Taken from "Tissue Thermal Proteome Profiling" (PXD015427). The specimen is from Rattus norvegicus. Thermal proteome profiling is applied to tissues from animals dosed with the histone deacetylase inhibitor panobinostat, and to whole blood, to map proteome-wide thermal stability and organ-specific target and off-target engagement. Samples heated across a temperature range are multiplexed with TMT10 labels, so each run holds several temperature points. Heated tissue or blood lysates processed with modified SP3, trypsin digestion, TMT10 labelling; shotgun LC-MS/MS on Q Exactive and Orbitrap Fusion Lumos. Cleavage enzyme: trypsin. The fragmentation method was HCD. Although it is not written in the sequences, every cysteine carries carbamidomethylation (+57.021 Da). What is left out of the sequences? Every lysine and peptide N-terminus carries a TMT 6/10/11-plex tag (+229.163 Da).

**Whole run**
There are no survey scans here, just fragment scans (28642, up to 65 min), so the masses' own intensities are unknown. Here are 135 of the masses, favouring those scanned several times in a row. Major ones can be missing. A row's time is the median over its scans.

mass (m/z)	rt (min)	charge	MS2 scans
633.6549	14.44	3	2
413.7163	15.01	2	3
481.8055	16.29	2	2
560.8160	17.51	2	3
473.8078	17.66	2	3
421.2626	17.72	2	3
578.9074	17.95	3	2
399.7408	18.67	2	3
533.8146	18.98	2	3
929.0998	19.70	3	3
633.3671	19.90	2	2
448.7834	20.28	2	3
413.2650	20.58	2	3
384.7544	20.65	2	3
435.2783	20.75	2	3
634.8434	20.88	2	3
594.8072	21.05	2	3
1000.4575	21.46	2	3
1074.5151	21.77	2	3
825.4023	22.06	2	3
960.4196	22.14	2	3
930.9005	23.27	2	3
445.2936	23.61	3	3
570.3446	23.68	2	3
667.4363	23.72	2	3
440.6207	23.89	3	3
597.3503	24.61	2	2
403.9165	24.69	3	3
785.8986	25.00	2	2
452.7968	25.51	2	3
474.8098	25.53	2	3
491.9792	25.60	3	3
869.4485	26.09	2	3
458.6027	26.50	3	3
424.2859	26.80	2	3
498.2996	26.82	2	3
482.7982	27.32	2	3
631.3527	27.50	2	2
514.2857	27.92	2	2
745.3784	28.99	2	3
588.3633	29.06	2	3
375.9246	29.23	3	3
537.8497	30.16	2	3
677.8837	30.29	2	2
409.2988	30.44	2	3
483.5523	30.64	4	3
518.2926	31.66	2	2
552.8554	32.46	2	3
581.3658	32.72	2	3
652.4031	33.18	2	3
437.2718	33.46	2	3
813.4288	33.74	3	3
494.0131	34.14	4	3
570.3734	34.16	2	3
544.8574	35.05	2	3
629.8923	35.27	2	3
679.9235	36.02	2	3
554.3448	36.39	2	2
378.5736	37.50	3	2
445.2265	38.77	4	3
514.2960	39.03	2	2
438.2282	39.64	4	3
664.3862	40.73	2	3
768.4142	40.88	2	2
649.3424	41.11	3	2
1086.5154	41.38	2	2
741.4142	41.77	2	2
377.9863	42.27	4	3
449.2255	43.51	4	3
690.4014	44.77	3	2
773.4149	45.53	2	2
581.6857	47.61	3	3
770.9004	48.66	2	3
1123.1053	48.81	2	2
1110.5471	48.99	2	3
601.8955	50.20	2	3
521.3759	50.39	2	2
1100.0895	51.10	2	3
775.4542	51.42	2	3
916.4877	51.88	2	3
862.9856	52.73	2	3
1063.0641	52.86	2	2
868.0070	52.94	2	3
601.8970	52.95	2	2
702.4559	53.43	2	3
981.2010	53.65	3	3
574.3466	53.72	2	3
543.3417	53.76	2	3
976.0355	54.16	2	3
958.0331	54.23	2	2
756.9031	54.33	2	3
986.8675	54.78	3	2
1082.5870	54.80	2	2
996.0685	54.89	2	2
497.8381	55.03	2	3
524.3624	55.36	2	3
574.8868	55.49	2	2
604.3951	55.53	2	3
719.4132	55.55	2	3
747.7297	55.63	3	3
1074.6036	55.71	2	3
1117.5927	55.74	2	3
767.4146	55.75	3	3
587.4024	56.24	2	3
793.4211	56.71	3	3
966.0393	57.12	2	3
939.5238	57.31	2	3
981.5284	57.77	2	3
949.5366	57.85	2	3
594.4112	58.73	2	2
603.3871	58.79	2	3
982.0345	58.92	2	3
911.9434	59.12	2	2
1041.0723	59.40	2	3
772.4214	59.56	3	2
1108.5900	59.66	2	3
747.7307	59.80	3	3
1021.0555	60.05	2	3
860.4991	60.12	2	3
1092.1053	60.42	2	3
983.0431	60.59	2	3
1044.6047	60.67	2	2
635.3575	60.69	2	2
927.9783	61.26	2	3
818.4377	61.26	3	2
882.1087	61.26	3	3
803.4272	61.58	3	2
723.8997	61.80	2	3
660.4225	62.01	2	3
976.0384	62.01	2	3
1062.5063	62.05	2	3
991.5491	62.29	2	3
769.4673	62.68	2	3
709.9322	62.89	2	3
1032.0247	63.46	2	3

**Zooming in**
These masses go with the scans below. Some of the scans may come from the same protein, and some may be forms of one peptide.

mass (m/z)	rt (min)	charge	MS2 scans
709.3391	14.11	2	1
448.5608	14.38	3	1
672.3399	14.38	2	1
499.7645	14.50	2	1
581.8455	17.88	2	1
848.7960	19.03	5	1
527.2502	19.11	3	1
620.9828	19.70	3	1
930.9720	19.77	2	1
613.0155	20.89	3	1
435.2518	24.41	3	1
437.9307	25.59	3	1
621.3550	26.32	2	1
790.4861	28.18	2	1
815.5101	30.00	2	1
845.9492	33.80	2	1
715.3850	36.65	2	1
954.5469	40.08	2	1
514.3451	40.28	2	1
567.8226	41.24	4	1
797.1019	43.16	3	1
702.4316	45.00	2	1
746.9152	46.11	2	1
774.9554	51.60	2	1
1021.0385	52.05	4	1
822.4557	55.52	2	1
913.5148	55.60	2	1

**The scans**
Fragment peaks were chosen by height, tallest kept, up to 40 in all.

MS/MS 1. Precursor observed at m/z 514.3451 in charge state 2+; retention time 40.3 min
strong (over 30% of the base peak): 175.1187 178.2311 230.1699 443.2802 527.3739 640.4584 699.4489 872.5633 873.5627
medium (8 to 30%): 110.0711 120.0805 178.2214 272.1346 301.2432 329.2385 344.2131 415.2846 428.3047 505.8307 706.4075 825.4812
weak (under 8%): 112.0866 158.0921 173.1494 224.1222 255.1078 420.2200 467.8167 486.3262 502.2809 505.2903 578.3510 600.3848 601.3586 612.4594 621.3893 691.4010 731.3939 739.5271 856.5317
Fragment matches: 175.1187 = y1, 600.3848 = y5, 699.4489 = y6, 329.2385 = b1, 428.3047 = b2, 527.3739 = b3, 640.4584 = b4, 739.5271 = b5, 158.0921 = y1-NH3, 272.1346 = y2-NH3, 301.2432 = a1, 612.4594 = a4, 505.8307 = p-NH3++, 112.0866 = R-NH3 immonium, 230.1699 = cleaved tag
Putative IDs:
1. VVVLVNR - 99%

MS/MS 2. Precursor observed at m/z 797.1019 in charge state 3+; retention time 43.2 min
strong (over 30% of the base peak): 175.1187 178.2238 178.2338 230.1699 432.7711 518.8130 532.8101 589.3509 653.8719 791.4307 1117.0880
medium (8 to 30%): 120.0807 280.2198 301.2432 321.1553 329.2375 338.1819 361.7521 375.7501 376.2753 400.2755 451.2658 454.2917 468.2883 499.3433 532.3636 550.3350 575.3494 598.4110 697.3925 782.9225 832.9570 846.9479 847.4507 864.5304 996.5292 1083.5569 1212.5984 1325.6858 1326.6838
Fragment matches: 175.1187 = y1, 338.1819 = y2, 451.2658 = y3, 550.3350 = y4, 996.5292 = y8, 1083.5569 = y9, 1212.5984 = y10, 1325.6858 = y11, 375.7501 = b2++, 864.5304 = b3, 432.7711 = b3++, 468.2883 = b4++, 532.8101 = b5++, 589.3509 = b6++, 653.8719 = b7++, 782.9225 = b10++, 846.9479 = b11++, 321.1553 = y2-NH3, 791.4307 = p-NH3+++, 120.0807 = F immonium, 230.1699 = cleaved tag
Putative IDs:
1. KYNAELESGNQFVLYR - 99%

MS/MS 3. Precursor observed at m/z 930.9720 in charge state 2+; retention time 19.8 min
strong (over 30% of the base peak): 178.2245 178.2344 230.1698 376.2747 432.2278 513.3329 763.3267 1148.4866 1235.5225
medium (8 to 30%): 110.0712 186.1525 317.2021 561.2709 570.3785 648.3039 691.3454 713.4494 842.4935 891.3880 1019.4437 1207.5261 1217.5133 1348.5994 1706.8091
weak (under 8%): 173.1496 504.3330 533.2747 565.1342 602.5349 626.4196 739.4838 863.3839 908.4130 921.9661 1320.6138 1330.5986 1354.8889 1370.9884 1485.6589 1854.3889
Fragment matches: 376.2747 = y1, 513.3329 = y2, 626.4196 = y3, 713.4494 = y4, 842.4935 = y5, 317.2021 = b1, 432.2278 = b2, 561.2709 = b3, 648.3039 = b4, 763.3267 = b5, 891.3880 = b6, 1019.4437 = b7, 1148.4866 = b8, 1235.5225 = b9, 1348.5994 = b10, 1485.6589 = b11, 1217.5133 = b9-H2O, 1330.5986 = b10-H2O, 533.2747 = a3, 1207.5261 = a9, 1320.6138 = a10, 921.9661 = p-H2O++, 110.0712 = H immonium, 230.1698 = cleaved tag
Putative IDs:
1. SDESDQQESLHK - 99%

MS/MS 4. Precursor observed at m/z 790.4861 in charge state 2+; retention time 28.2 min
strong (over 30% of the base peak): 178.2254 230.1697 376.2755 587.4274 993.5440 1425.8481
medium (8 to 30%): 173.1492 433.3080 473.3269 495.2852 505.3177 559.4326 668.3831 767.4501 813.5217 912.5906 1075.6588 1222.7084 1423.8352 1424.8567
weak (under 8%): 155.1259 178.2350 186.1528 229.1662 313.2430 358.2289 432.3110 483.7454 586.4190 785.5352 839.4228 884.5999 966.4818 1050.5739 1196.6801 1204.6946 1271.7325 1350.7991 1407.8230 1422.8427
Fragment matches: 376.2755 = y1, 505.3177 = y2, 668.3831 = y3, 767.4501 = y4, 993.5440 = y6, 587.4274 = b1, 813.5217 = b3, 912.5906 = b4, 1075.6588 = b5, 1204.6946 = b6, 559.4326 = a1, 785.5352 = a3, 884.5999 = a4, 230.1697 = cleaved tag
Putative IDs:
1. KPEVYEK - 98%

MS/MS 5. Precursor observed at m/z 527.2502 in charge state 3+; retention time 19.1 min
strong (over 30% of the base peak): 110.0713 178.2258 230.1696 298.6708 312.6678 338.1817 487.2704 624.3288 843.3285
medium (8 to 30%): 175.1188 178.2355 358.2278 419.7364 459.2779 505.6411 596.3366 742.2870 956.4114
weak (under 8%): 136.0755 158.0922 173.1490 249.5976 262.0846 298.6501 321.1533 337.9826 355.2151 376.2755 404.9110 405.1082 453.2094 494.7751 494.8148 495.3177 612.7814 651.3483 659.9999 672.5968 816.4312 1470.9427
Fragment matches: 175.1188 = y1, 338.1817 = y2, 453.2094 = y3, 742.2870 = y5, 843.3285 = y6, 956.4114 = y7, 358.2278 = b1, 487.2704 = b2, 624.3288 = b3, 312.6678 = b3++, 419.7364 = b5++, 158.0922 = y1-NH3, 321.1533 = y2-NH3, 612.7814 = b8-H2O++, 459.2779 = a2, 596.3366 = a3, 262.0846 = internal-TC, 405.1082 = internal-CED, 110.0713 = H immonium, 136.0755 = Y immonium, 230.1696 = cleaved tag
Putative IDs:
1. QEHLTCEDYR - 99%

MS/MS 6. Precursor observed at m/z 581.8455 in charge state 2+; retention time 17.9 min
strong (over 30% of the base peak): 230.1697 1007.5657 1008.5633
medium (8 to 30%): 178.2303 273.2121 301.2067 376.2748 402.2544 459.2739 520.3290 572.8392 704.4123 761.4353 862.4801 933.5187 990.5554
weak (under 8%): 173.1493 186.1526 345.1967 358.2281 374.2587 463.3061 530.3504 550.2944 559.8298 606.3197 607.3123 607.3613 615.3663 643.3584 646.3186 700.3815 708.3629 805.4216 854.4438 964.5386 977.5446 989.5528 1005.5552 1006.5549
Fragment matches: 376.2748 = y1, 463.3061 = y2, 520.3290 = y3, 607.3613 = y4, 704.4123 = y5, 761.4353 = y6, 862.4801 = y7, 301.2067 = b1, 402.2544 = b2, 459.2739 = b3, 643.3584 = b5, 700.3815 = b6, 273.2121 = a1, 374.2587 = a2, 615.3663 = a5, 572.8392 = p-H2O++, 230.1697 = cleaved tag
Putative IDs:
1. ATGPSGSK - 99%

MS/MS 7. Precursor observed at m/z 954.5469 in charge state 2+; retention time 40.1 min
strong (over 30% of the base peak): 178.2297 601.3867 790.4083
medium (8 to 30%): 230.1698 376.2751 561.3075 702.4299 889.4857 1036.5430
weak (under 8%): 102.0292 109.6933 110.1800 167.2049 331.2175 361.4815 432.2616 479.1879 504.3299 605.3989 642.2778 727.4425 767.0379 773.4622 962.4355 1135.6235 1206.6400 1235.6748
Fragment matches: 376.2751 = y1, 504.3299 = y2, 601.3867 = y3, 702.4299 = y4, 773.4622 = y5, 331.2175 = b1, 432.2616 = b2, 561.3075 = b3, 790.4083 = b5, 889.4857 = b6, 1036.5430 = b7, 1135.6235 = b8, 1206.6400 = b9, 230.1698 = cleaved tag
Putative IDs:
1. TTETQVFVATPQK - 99%

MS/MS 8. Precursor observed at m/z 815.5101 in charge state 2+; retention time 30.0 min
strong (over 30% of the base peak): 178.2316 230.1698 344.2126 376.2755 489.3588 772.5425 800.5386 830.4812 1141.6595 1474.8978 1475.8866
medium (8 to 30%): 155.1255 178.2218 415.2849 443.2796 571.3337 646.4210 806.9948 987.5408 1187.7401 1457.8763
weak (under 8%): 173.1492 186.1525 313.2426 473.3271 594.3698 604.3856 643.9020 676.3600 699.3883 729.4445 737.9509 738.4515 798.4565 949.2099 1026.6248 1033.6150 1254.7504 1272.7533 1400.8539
Fragment matches: 376.2755 = y1, 489.3588 = y2, 604.3856 = y3, 830.4812 = y5, 1187.7401 = y6, 594.3698 = y6++, 643.9020 = y7++, 344.2126 = b1, 443.2796 = b2, 800.5386 = b3, 1026.6248 = b5, 1141.6595 = b6, 571.3337 = b6++, 1254.7504 = b7, 415.2849 = a2, 772.5425 = a3, 806.9948 = p-NH3++, 699.3883 = internal-KPED, 230.1698 = cleaved tag
Putative IDs:
1. NVKPEDIK - 99%

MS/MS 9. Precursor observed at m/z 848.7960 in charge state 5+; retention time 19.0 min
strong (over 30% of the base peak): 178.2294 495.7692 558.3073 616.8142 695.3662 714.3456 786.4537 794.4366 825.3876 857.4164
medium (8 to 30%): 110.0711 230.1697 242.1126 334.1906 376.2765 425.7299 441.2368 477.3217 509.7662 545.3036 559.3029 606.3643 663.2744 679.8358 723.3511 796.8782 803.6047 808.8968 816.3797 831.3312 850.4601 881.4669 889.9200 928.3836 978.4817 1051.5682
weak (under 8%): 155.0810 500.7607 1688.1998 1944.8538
Fragment matches: 376.2765 = y1, 477.3217 = y2, 606.3643 = y3, 850.4601 = y5, 425.7299 = y5++, 558.3073 = b3, 695.3662 = b4, 794.4366 = b5, 881.4669 = b6, 441.2368 = b6++, 509.7662 = b7++, 559.3029 = b8++, 616.8142 = b9++, 796.8782 = b13++, 825.3876 = b14++, 786.4537 = y5-CH4SO, 1051.5682 = y7-CH4SO, 500.7607 = b7-H2O++, 679.8358 = b11-H2O++, 723.3511 = b12-H2O++, 816.3797 = b14-H2O++, 155.0810 = internal-GP, 242.1126 = internal-PGS, 663.2744 = internal-PPSHED, 110.0711 = H immonium, 230.1697 = cleaved tag
Putative IDs:
1. VNDHVSHVDGSSEGPTSASEPGSPPSHEDHQPM(ox)ETK - 90%

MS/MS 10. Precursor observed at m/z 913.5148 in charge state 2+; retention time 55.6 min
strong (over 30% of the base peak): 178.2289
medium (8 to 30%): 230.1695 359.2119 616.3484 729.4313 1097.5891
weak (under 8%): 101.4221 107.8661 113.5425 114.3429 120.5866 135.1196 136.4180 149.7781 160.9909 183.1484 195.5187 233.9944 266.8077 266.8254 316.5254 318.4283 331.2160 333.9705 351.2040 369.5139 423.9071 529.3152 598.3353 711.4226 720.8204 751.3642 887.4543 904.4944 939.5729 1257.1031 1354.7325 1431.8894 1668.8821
Fragment matches: 887.4543 = y8, 1097.5891 = y10, 1354.7325 = y13, 359.2119 = b1, 529.3152 = b3, 616.3484 = b4, 729.4313 = b5, 939.5729 = b7, 598.3353 = b4-H2O, 711.4226 = b5-H2O, 331.2160 = a1, 230.1695 = cleaved tag
Putative IDs:
1. ELGSLPLPLSASEQR - 90%

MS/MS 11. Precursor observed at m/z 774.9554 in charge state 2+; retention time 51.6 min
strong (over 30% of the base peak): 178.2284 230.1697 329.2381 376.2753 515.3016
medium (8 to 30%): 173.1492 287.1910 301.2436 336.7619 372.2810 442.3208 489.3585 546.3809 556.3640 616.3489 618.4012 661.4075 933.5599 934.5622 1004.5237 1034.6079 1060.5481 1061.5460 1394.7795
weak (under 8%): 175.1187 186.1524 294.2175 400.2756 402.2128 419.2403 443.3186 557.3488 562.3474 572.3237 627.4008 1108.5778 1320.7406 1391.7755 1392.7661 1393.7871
Fragment matches: 376.2753 = y1, 489.3585 = y2, 618.4012 = y3, 933.5599 = y6, 1034.6079 = y7, 287.1910 = b1, 400.2756 = b2, 515.3016 = b3, 616.3489 = b4, 1060.5481 = b8, 372.2810 = a2, 230.1697 = cleaved tag
Putative IDs:
1. GLDTPAFELK - 95%
Looks chimeric with: VINAFDDGLK (2+, m/z 775.45): 442.3208 = b2, 546.3809 = y3, 556.3640 = b3, 627.4008 = b4, 661.4075 = y4, 1004.5237 = b7, 1061.5460 = b8, 1108.5778 = y8

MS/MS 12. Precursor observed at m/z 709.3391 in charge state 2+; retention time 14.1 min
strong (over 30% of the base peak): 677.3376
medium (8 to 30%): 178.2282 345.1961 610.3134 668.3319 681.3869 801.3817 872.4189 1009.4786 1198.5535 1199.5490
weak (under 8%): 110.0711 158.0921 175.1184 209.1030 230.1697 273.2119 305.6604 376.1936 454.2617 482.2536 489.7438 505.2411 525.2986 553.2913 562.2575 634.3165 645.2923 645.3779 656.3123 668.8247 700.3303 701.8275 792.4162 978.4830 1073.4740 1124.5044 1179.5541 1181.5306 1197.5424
Fragment matches: 175.1184 = y1, 376.1936 = y3, 505.2411 = y4, 562.2575 = y5, 1073.4740 = y10, 345.1961 = b1, 482.2536 = b2, 553.2913 = b3, 610.3134 = b4, 158.0921 = y1-NH3, 645.2923 = y6-CH4SO, 801.3817 = y8-CH4SO, 872.4189 = y9-CH4SO, 1009.4786 = y10-CH4SO, 792.4162 = b6-CH4SO, 978.4830 = b8-CH4SO, 1179.5541 = b10-CH4SO, 454.2617 = a2, 525.2986 = a3, 677.3376 = p-CH4SO++, 700.3303 = p-H2O++, 110.0711 = H immonium, 230.1697 = cleaved tag
Putative IDs:
1. DHAGVM(ox)GESNR - 99%

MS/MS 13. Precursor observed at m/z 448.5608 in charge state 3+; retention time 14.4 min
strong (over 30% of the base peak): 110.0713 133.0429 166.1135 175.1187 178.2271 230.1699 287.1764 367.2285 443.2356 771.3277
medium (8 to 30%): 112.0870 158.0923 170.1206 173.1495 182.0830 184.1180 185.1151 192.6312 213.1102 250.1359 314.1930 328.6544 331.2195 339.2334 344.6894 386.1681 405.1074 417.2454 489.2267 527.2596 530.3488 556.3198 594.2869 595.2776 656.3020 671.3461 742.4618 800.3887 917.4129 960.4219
Fragment matches: 175.1187 = y1, 331.2195 = y2, 166.1135 = y2++, 287.1764 = y4++, 344.6894 = y5++, 489.2267 = y7++, 367.2285 = b1, 184.1180 = b1++, 527.2596 = b2, 656.3020 = b3, 328.6544 = b3++, 771.3277 = b4, 386.1681 = b4++, 158.0923 = y1-NH3, 314.1930 = y2-NH3, 443.2356 = y3-NH3, 556.3198 = y4-NH3, 671.3461 = y5-NH3, 800.3887 = y6-NH3, 960.4219 = y7-NH3, 339.2334 = a1, 405.1074 = internal-CED, 110.0713 = H immonium, 112.0870 = R-NH3 immonium, 133.0429 = C(cam) immonium, 230.1699 = cleaved tag
Putative IDs:
1. HCEDIERR - 99%

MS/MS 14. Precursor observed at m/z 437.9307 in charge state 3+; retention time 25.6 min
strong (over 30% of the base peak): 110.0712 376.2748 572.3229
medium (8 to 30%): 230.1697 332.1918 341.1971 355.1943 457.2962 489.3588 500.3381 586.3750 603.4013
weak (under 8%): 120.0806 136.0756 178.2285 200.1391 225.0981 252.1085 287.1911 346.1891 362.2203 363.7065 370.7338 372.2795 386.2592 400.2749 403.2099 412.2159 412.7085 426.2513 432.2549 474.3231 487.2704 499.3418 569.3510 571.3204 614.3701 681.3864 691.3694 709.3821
Fragment matches: 376.2748 = y1, 489.3588 = y2, 603.4013 = y3, 370.7338 = y4++, 287.1911 = b1, 400.2749 = b2, 457.2962 = b3, 572.3229 = b4, 709.3821 = b5, 355.1943 = b5++, 412.2159 = b6++, 586.3750 = y3-NH3, 362.2203 = y4-NH3++, 691.3694 = b5-H2O, 346.1891 = b5-H2O++, 403.2099 = b6-H2O++, 372.2795 = a2, 681.3864 = a5, 432.2549 = p-NH3+++, 252.1085 = internal-HN, 110.0712 = H immonium, 230.1697 = cleaved tag
Putative IDs:
1. GLGDHNLK - 99%

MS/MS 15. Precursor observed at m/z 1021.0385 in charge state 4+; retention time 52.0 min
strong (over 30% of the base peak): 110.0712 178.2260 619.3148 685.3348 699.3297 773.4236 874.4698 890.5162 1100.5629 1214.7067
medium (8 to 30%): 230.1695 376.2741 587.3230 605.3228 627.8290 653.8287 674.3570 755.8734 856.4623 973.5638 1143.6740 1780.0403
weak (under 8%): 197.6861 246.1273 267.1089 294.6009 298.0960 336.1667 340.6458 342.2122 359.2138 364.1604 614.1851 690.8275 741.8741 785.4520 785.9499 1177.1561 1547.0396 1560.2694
Fragment matches: 376.2741 = y1, 973.5638 = y6, 1143.6740 = y8, 1214.7067 = y9, 785.4520 = y12++, 1780.0403 = y14, 890.5162 = y14++, 1177.1561 = y20++, 359.2138 = b1, 587.3230 = b3, 674.3570 = b4, 773.4236 = b5, 874.4698 = b6, 1100.5629 = b8, 619.3148 = b9++, 699.3297 = b10++, 755.8734 = b11++, 856.4623 = b6-H2O, 267.1089 = internal-EH, 298.0960 = internal-HC, 364.1604 = internal-PEH, 110.0712 = H immonium, 230.1695 = cleaved tag, 785.9499 = y12++ iso1
Putative IDs:
1. EVESVTPEHCIFASNTSALPINQIAAVSQRPEK - 99%

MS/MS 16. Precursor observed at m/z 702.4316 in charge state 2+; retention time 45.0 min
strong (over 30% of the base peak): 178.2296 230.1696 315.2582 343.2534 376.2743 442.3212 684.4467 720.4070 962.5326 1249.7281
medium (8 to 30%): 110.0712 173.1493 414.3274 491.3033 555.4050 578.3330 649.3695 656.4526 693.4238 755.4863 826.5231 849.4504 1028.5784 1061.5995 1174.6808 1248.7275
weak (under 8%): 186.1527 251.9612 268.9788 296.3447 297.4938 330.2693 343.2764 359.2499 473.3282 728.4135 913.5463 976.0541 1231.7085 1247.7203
Fragment matches: 376.2743 = y1, 491.3033 = y2, 578.3330 = y3, 649.3695 = y4, 720.4070 = y5, 849.4504 = y6, 962.5326 = y7, 1061.5995 = y8, 343.2534 = b1, 442.3212 = b2, 555.4050 = b3, 684.4467 = b4, 755.4863 = b5, 826.5231 = b6, 913.5463 = b7, 1028.5784 = b8, 359.2499 = y1-NH3, 315.2582 = a1, 414.3274 = a2, 656.4526 = a4, 693.4238 = p-H2O++, 230.1696 = cleaved tag
Putative IDs:
1. LVLEAASDK - 99%

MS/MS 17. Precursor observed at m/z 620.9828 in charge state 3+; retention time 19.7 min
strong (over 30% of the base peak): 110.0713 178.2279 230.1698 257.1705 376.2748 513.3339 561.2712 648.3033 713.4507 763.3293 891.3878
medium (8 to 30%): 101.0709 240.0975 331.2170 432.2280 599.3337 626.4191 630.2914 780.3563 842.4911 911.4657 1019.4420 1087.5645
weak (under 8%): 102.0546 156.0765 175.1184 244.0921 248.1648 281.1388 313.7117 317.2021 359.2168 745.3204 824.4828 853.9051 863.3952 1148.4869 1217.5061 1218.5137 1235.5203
The same neutral mass as scan 3, in a different charge state and at about the same time. Recurring here: that scan's b7, b8, b9, y1, y2, y3, y4 and y5.
Fragment matches: 376.2748 = y1, 513.3339 = y2, 257.1705 = y2++, 626.4191 = y3, 313.7117 = y3++, 713.4507 = y4, 842.4911 = y5, 317.2021 = b1, 432.2280 = b2, 561.2712 = b3, 648.3033 = b4, 763.3293 = b5, 891.3878 = b6, 1019.4420 = b7, 1148.4869 = b8, 1235.5203 = b9, 824.4828 = y5-H2O, 630.2914 = b4-H2O, 745.3204 = b5-H2O, 1217.5061 = b9-H2O, 863.3952 = a6, 244.0921 = internal-DQ, 101.0709 = Q immonium, 102.0546 = E immonium, 110.0713 = H immonium, 230.1698 = cleaved tag, 1218.5137 = b9-H2O iso1
Putative IDs:
1. SDESDQQESLHK - 99%

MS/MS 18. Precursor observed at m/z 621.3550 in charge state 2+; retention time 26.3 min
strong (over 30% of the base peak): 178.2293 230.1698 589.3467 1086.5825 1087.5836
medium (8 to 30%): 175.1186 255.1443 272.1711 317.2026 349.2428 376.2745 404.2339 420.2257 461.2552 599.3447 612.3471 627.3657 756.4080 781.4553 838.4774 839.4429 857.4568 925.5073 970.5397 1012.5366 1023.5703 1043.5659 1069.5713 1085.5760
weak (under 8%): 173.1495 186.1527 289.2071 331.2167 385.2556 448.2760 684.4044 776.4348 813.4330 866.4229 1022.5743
Fragment matches: 175.1186 = y1, 272.1711 = y2, 385.2556 = y3, 684.4044 = y6, 781.4553 = y7, 838.4774 = y8, 925.5073 = y9, 317.2026 = b1, 404.2339 = b2, 461.2552 = b3, 756.4080 = b6, 857.4568 = b7, 970.5397 = b8, 255.1443 = y2-NH3, 839.4429 = b7-H2O, 289.2071 = a1, 612.3471 = p-H2O++, 230.1698 = cleaved tag
Putative IDs:
1. SSGPPTTIPR - 99%

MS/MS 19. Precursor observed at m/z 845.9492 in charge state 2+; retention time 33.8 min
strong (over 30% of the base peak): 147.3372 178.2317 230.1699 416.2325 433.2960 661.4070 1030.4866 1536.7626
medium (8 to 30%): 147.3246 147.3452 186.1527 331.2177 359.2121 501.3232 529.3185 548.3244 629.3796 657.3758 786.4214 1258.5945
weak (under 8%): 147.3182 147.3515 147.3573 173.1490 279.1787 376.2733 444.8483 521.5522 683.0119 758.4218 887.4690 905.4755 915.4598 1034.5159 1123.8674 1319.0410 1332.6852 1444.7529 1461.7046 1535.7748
Fragment matches: 376.2733 = y1, 433.2960 = y2, 548.3244 = y3, 661.4070 = y4, 905.4755 = y6, 1034.5159 = y7, 1332.6852 = y10, 359.2121 = b1, 416.2325 = b2, 529.3185 = b3, 657.3758 = b4, 786.4214 = b5, 915.4598 = b6, 1030.4866 = b7, 1258.5945 = b9, 758.4218 = y5-H2O, 887.4690 = y6-H2O, 331.2177 = a1, 501.3232 = a3, 629.3796 = a4, 230.1699 = cleaved tag
Putative IDs:
1. EGLQEEDLDGK - 99%

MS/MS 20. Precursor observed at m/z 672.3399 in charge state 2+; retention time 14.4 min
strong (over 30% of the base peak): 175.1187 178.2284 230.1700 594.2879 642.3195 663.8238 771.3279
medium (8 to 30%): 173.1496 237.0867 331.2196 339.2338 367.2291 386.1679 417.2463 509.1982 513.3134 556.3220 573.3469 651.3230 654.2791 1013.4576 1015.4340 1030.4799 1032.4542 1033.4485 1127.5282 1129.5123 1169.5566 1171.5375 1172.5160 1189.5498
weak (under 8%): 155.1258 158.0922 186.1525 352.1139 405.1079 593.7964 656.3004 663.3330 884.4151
Same neutral mass as scan 13, in a different charge state and at about the same time. Shared peaks include that scan's b1, b3, b4, b4++, y1 and y2.
Fragment matches: 175.1187 = y1, 331.2196 = y2, 573.3469 = y4, 367.2291 = b1, 656.3004 = b3, 771.3279 = b4, 386.1679 = b4++, 884.4151 = b5, 1013.4576 = b6, 1169.5566 = b7, 158.0922 = y1-NH3, 556.3220 = y4-NH3, 339.2338 = a1, 663.3330 = p-H2O++, 663.8238 = p-NH3++, 405.1079 = internal-CED, 230.1700 = cleaved tag
Putative IDs:
1. HCEDIERR - 99%

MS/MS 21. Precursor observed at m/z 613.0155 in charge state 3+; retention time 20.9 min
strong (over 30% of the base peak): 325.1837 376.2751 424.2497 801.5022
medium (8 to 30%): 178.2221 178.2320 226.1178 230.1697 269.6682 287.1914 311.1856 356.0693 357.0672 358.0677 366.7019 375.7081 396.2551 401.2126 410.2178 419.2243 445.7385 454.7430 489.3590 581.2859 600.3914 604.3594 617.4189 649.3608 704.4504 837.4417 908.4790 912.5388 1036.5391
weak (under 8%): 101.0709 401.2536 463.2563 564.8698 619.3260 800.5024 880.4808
Fragment matches: 376.2751 = y1, 489.3590 = y2, 617.4189 = y3, 704.4504 = y4, 801.5022 = y5, 401.2536 = y5++, 287.1914 = b1, 424.2497 = b2, 649.3608 = b4, 325.1837 = b4++, 375.7081 = b5++, 837.4417 = b6, 419.2243 = b6++, 908.4790 = b7, 454.7430 = b7++, 1036.5391 = b8, 600.3914 = y3-NH3, 912.5388 = y6-NH3, 366.7019 = b5-H2O++, 410.2178 = b6-H2O++, 445.7385 = b7-H2O++, 396.2551 = a2, 880.4808 = a7, 226.1178 = internal-PQ, 101.0709 = Q immonium, 230.1697 = cleaved tag
Putative IDs:
1. GHPQTSAQPSQLK - 99%

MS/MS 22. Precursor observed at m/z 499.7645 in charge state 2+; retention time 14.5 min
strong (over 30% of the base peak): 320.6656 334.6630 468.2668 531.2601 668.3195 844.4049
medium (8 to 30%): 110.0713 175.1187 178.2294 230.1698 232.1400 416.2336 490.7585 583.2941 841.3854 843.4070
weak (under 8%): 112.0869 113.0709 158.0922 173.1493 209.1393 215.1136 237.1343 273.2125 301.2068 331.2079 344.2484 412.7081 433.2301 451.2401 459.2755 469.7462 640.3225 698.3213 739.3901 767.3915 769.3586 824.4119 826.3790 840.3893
Fragment matches: 175.1187 = y1, 232.1400 = y2, 331.2079 = y3, 468.2668 = y4, 583.2941 = y5, 698.3213 = y6, 301.2068 = b1, 416.2336 = b2, 531.2601 = b3, 668.3195 = b4, 334.6630 = b4++, 767.3915 = b5, 824.4119 = b6, 412.7081 = b6++, 158.0922 = y1-NH3, 215.1136 = y2-NH3, 451.2401 = y4-NH3, 273.2125 = a1, 640.3225 = a4, 739.3901 = a5, 490.7585 = p-H2O++, 209.1393 = internal-HV-CO, 237.1343 = internal-HV, 110.0713 = H immonium, 112.0869 = R-NH3 immonium, 230.1698 = cleaved tag
Putative IDs:
1. ADDHVGR - 99%

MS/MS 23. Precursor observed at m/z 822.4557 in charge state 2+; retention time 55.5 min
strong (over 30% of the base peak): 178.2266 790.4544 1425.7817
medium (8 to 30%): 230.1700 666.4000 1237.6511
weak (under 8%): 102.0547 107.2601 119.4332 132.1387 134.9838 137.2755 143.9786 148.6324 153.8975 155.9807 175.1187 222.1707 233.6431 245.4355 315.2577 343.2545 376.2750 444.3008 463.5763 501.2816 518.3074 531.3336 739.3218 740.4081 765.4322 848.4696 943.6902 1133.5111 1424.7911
Fragment matches: 175.1187 = y1, 518.3074 = y4, 343.2545 = b1, 444.3008 = b2, 531.3336 = b3, 765.4322 = b5, 501.2816 = y4-NH3, 1237.6511 = y11-CH4SO, 848.4696 = b6-CH4SO, 315.2577 = a1, 790.4544 = p-CH4SO++, 230.1700 = cleaved tag
Putative IDs:
1. LTSYAM(ox)TIPFVR - 90%

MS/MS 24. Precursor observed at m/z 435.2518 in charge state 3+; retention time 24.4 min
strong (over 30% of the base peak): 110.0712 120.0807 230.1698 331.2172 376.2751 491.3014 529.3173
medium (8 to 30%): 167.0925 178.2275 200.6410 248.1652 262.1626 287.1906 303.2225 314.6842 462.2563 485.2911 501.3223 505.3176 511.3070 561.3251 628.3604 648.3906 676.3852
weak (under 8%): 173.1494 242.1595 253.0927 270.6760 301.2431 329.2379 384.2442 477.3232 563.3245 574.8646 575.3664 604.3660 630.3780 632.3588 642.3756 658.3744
Fragment matches: 376.2751 = y1, 491.3014 = y2, 628.3604 = y3, 314.6842 = y3++, 331.2172 = b1, 529.3173 = b3, 676.3852 = b4, 511.3070 = b3-H2O, 658.3744 = b4-H2O, 303.2225 = a1, 501.3223 = a3, 648.3906 = a4, 253.0927 = internal-HD, 110.0712 = H immonium, 120.0807 = F immonium, 230.1698 = cleaved tag
Putative IDs:
1. TPTFHDK - 98%

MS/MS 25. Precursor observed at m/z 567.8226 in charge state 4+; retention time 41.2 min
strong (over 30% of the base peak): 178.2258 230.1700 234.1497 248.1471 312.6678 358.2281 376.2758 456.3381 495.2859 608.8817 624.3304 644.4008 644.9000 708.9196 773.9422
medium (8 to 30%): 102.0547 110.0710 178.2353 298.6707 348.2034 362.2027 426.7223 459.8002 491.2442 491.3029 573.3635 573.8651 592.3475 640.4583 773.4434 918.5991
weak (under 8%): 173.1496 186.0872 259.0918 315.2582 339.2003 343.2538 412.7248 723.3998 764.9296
Fragment matches: 376.2758 = y1, 918.5991 = y6, 459.8002 = y6++, 573.3635 = y8++, 608.8817 = y9++, 644.4008 = y10++, 708.9196 = y11++, 773.4434 = y12++, 358.2281 = b1, 495.2859 = b2, 248.1471 = b2++, 624.3304 = b3, 312.6678 = b3++, 723.3998 = b4, 362.2027 = b4++, 426.7223 = b5++, 491.2442 = b6++, 764.9296 = y12-NH3++, 186.0872 = internal-AN, 259.0918 = internal-EE, 102.0547 = E immonium, 110.0710 = H immonium, 230.1700 = cleaved tag, 573.8651 = y8++ iso1, 644.9000 = y10++ iso1
Putative IDs:
1. QHEVEEAANILTATRK - 99%

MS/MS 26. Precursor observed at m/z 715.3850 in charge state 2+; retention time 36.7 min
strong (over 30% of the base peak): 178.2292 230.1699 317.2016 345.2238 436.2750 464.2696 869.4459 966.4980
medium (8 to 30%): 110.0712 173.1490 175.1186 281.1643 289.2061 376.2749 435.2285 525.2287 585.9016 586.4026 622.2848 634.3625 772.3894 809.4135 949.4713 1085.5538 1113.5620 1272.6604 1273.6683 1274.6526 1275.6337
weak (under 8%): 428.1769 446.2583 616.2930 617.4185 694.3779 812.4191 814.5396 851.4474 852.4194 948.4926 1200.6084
Fragment matches: 175.1186 = y1, 345.2238 = y3, 772.3894 = y8, 869.4459 = y9, 435.2285 = y9++, 966.4980 = y10, 1113.5620 = y11, 317.2016 = b1, 464.2696 = b2, 1085.5538 = b9, 852.4194 = y9-NH3, 948.4926 = y10-H2O, 949.4713 = y10-NH3, 446.2583 = b2-H2O, 289.2061 = a1, 436.2750 = a2, 428.1769 = internal-PGSAD, 525.2287 = internal-PPGSAD, 230.1699 = cleaved tag
Putative IDs:
1. SFPPPGSADGLR - 99%

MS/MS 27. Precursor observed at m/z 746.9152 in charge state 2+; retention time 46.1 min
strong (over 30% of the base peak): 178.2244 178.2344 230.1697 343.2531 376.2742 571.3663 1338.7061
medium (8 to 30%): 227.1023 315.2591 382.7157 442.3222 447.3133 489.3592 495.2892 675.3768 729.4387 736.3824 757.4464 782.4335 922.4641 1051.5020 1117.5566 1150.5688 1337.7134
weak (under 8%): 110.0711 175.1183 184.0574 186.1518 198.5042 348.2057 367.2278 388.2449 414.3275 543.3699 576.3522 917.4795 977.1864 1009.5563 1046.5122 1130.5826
Fragment matches: 376.2742 = y1, 447.3133 = y2, 576.3522 = y3, 736.3824 = y4, 922.4641 = y5, 1051.5020 = y6, 1150.5688 = y7, 343.2531 = b1, 442.3222 = b2, 571.3663 = b3, 757.4464 = b4, 917.4795 = b5, 1046.5122 = b6, 1117.5566 = b7, 315.2591 = a1, 414.3275 = a2, 543.3699 = a3, 230.1697 = cleaved tag
Putative IDs:
1. LVEWCEAK - 99%

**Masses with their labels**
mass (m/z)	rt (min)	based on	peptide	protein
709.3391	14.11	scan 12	DHAGVM(ox)GESNR	Rap1gds1
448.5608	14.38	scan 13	HCEDIERR	Acap2
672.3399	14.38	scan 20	HCEDIERR	Acap2
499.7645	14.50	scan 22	ADDHVGR	Ppm1j
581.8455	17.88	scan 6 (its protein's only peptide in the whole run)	ATGPSGSK	Mad1l1 (rests on one peptide)
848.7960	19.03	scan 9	VNDHVSHVDGSSEGPTSASEPGSPPSHEDHQPM(ox)ETK	Clmn
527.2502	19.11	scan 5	QEHLTCEDYR	Bub1b
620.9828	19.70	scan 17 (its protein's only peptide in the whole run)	SDESDQQESLHK	Eif2b2 (rests on one peptide)
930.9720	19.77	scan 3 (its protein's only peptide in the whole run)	SDESDQQESLHK	Eif2b2 (rests on one peptide)
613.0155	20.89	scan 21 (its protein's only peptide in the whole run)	GHPQTSAQPSQLK	Zfp608 (rests on one peptide)
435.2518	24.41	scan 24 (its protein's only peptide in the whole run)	TPTFHDK	Cox7b (rests on one peptide)
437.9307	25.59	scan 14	GLGDHNLK	Ppm1j
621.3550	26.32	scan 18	SSGPPTTIPR	Ogdhl
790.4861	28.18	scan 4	KPEVYEK	Clmn
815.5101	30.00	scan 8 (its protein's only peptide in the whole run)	NVKPEDIK	Pmpca (rests on one peptide)
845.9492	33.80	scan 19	EGLQEEDLDGK	Bub1b
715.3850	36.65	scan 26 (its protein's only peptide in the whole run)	SFPPPGSADGLR	Clns1a (rests on one peptide)
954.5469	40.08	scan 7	TTETQVFVATPQK	Hars2
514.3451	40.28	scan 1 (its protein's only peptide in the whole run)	VVVLVNR	Dhx58 (rests on one peptide)
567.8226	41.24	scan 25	QHEVEEAANILTATRK	Acap2
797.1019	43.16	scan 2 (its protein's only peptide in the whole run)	KYNAELESGNQFVLYR	Map1 (rests on one peptide)
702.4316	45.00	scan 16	LVLEAASDK	Clmn
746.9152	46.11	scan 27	LVEWCEAK	Rap1gds1
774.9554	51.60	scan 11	GLDTPAFELK	Hars2
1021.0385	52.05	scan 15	EVESVTPEHCIFASNTSALPINQIAAVSQRPEK	Hadha
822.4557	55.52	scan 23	LTSYAM(ox)TIPFVR	Hadha
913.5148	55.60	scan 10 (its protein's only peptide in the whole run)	ELGSLPLPLSASEQR	Stx12 (rests on one peptide)

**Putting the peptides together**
- Scans 4, 9 and 16: 3 peptides of Calmin (Clmn, A0A8I5ZQ75). These scans cover residues 484-492, 662-668 and 811-846 of its 1079 residues.
- Scans 5 and 19: 2 peptides of BUB1 mitotic checkpoint serine/threonine kinase B (Bub1b, F1LMI1). These scans cover residues 630-640 and 759-768 of its 1055 residues.
- Scans 7 and 11: 2 peptides of histidine--tRNA ligase (Hars2, F1M9C9). These scans cover residues 93-102 and 408-420 of its 507 residues.
- Scans 12 and 27: 2 peptides of Rap1 GTPase-GDP dissociation stimulator 1 (Rap1gds1, A0A0G2K1D2). These scans cover residues 450-468 of its 607 residues.
- Scans 13, 20 and 25: 2 peptides of Arf-GAP with coiled-coil, ANK repeat and PH domain-containing protein 2 (Acap2, Q5FVC7). These scans cover residues 149-164 and 320-327 of its 770 residues.
- Scans 14 and 22: 2 peptides of Protein phosphatase 1J (Ppm1j, Q641Y6). These scans cover residues 82-88 and 380-387 of its 504 residues.
- Scans 15 and 23: 2 peptides of Trifunctional enzyme subunit alpha, mitochondrial (Hadha, Q64428). These scans cover residues 268-279 and 461-493 of its 763 residues.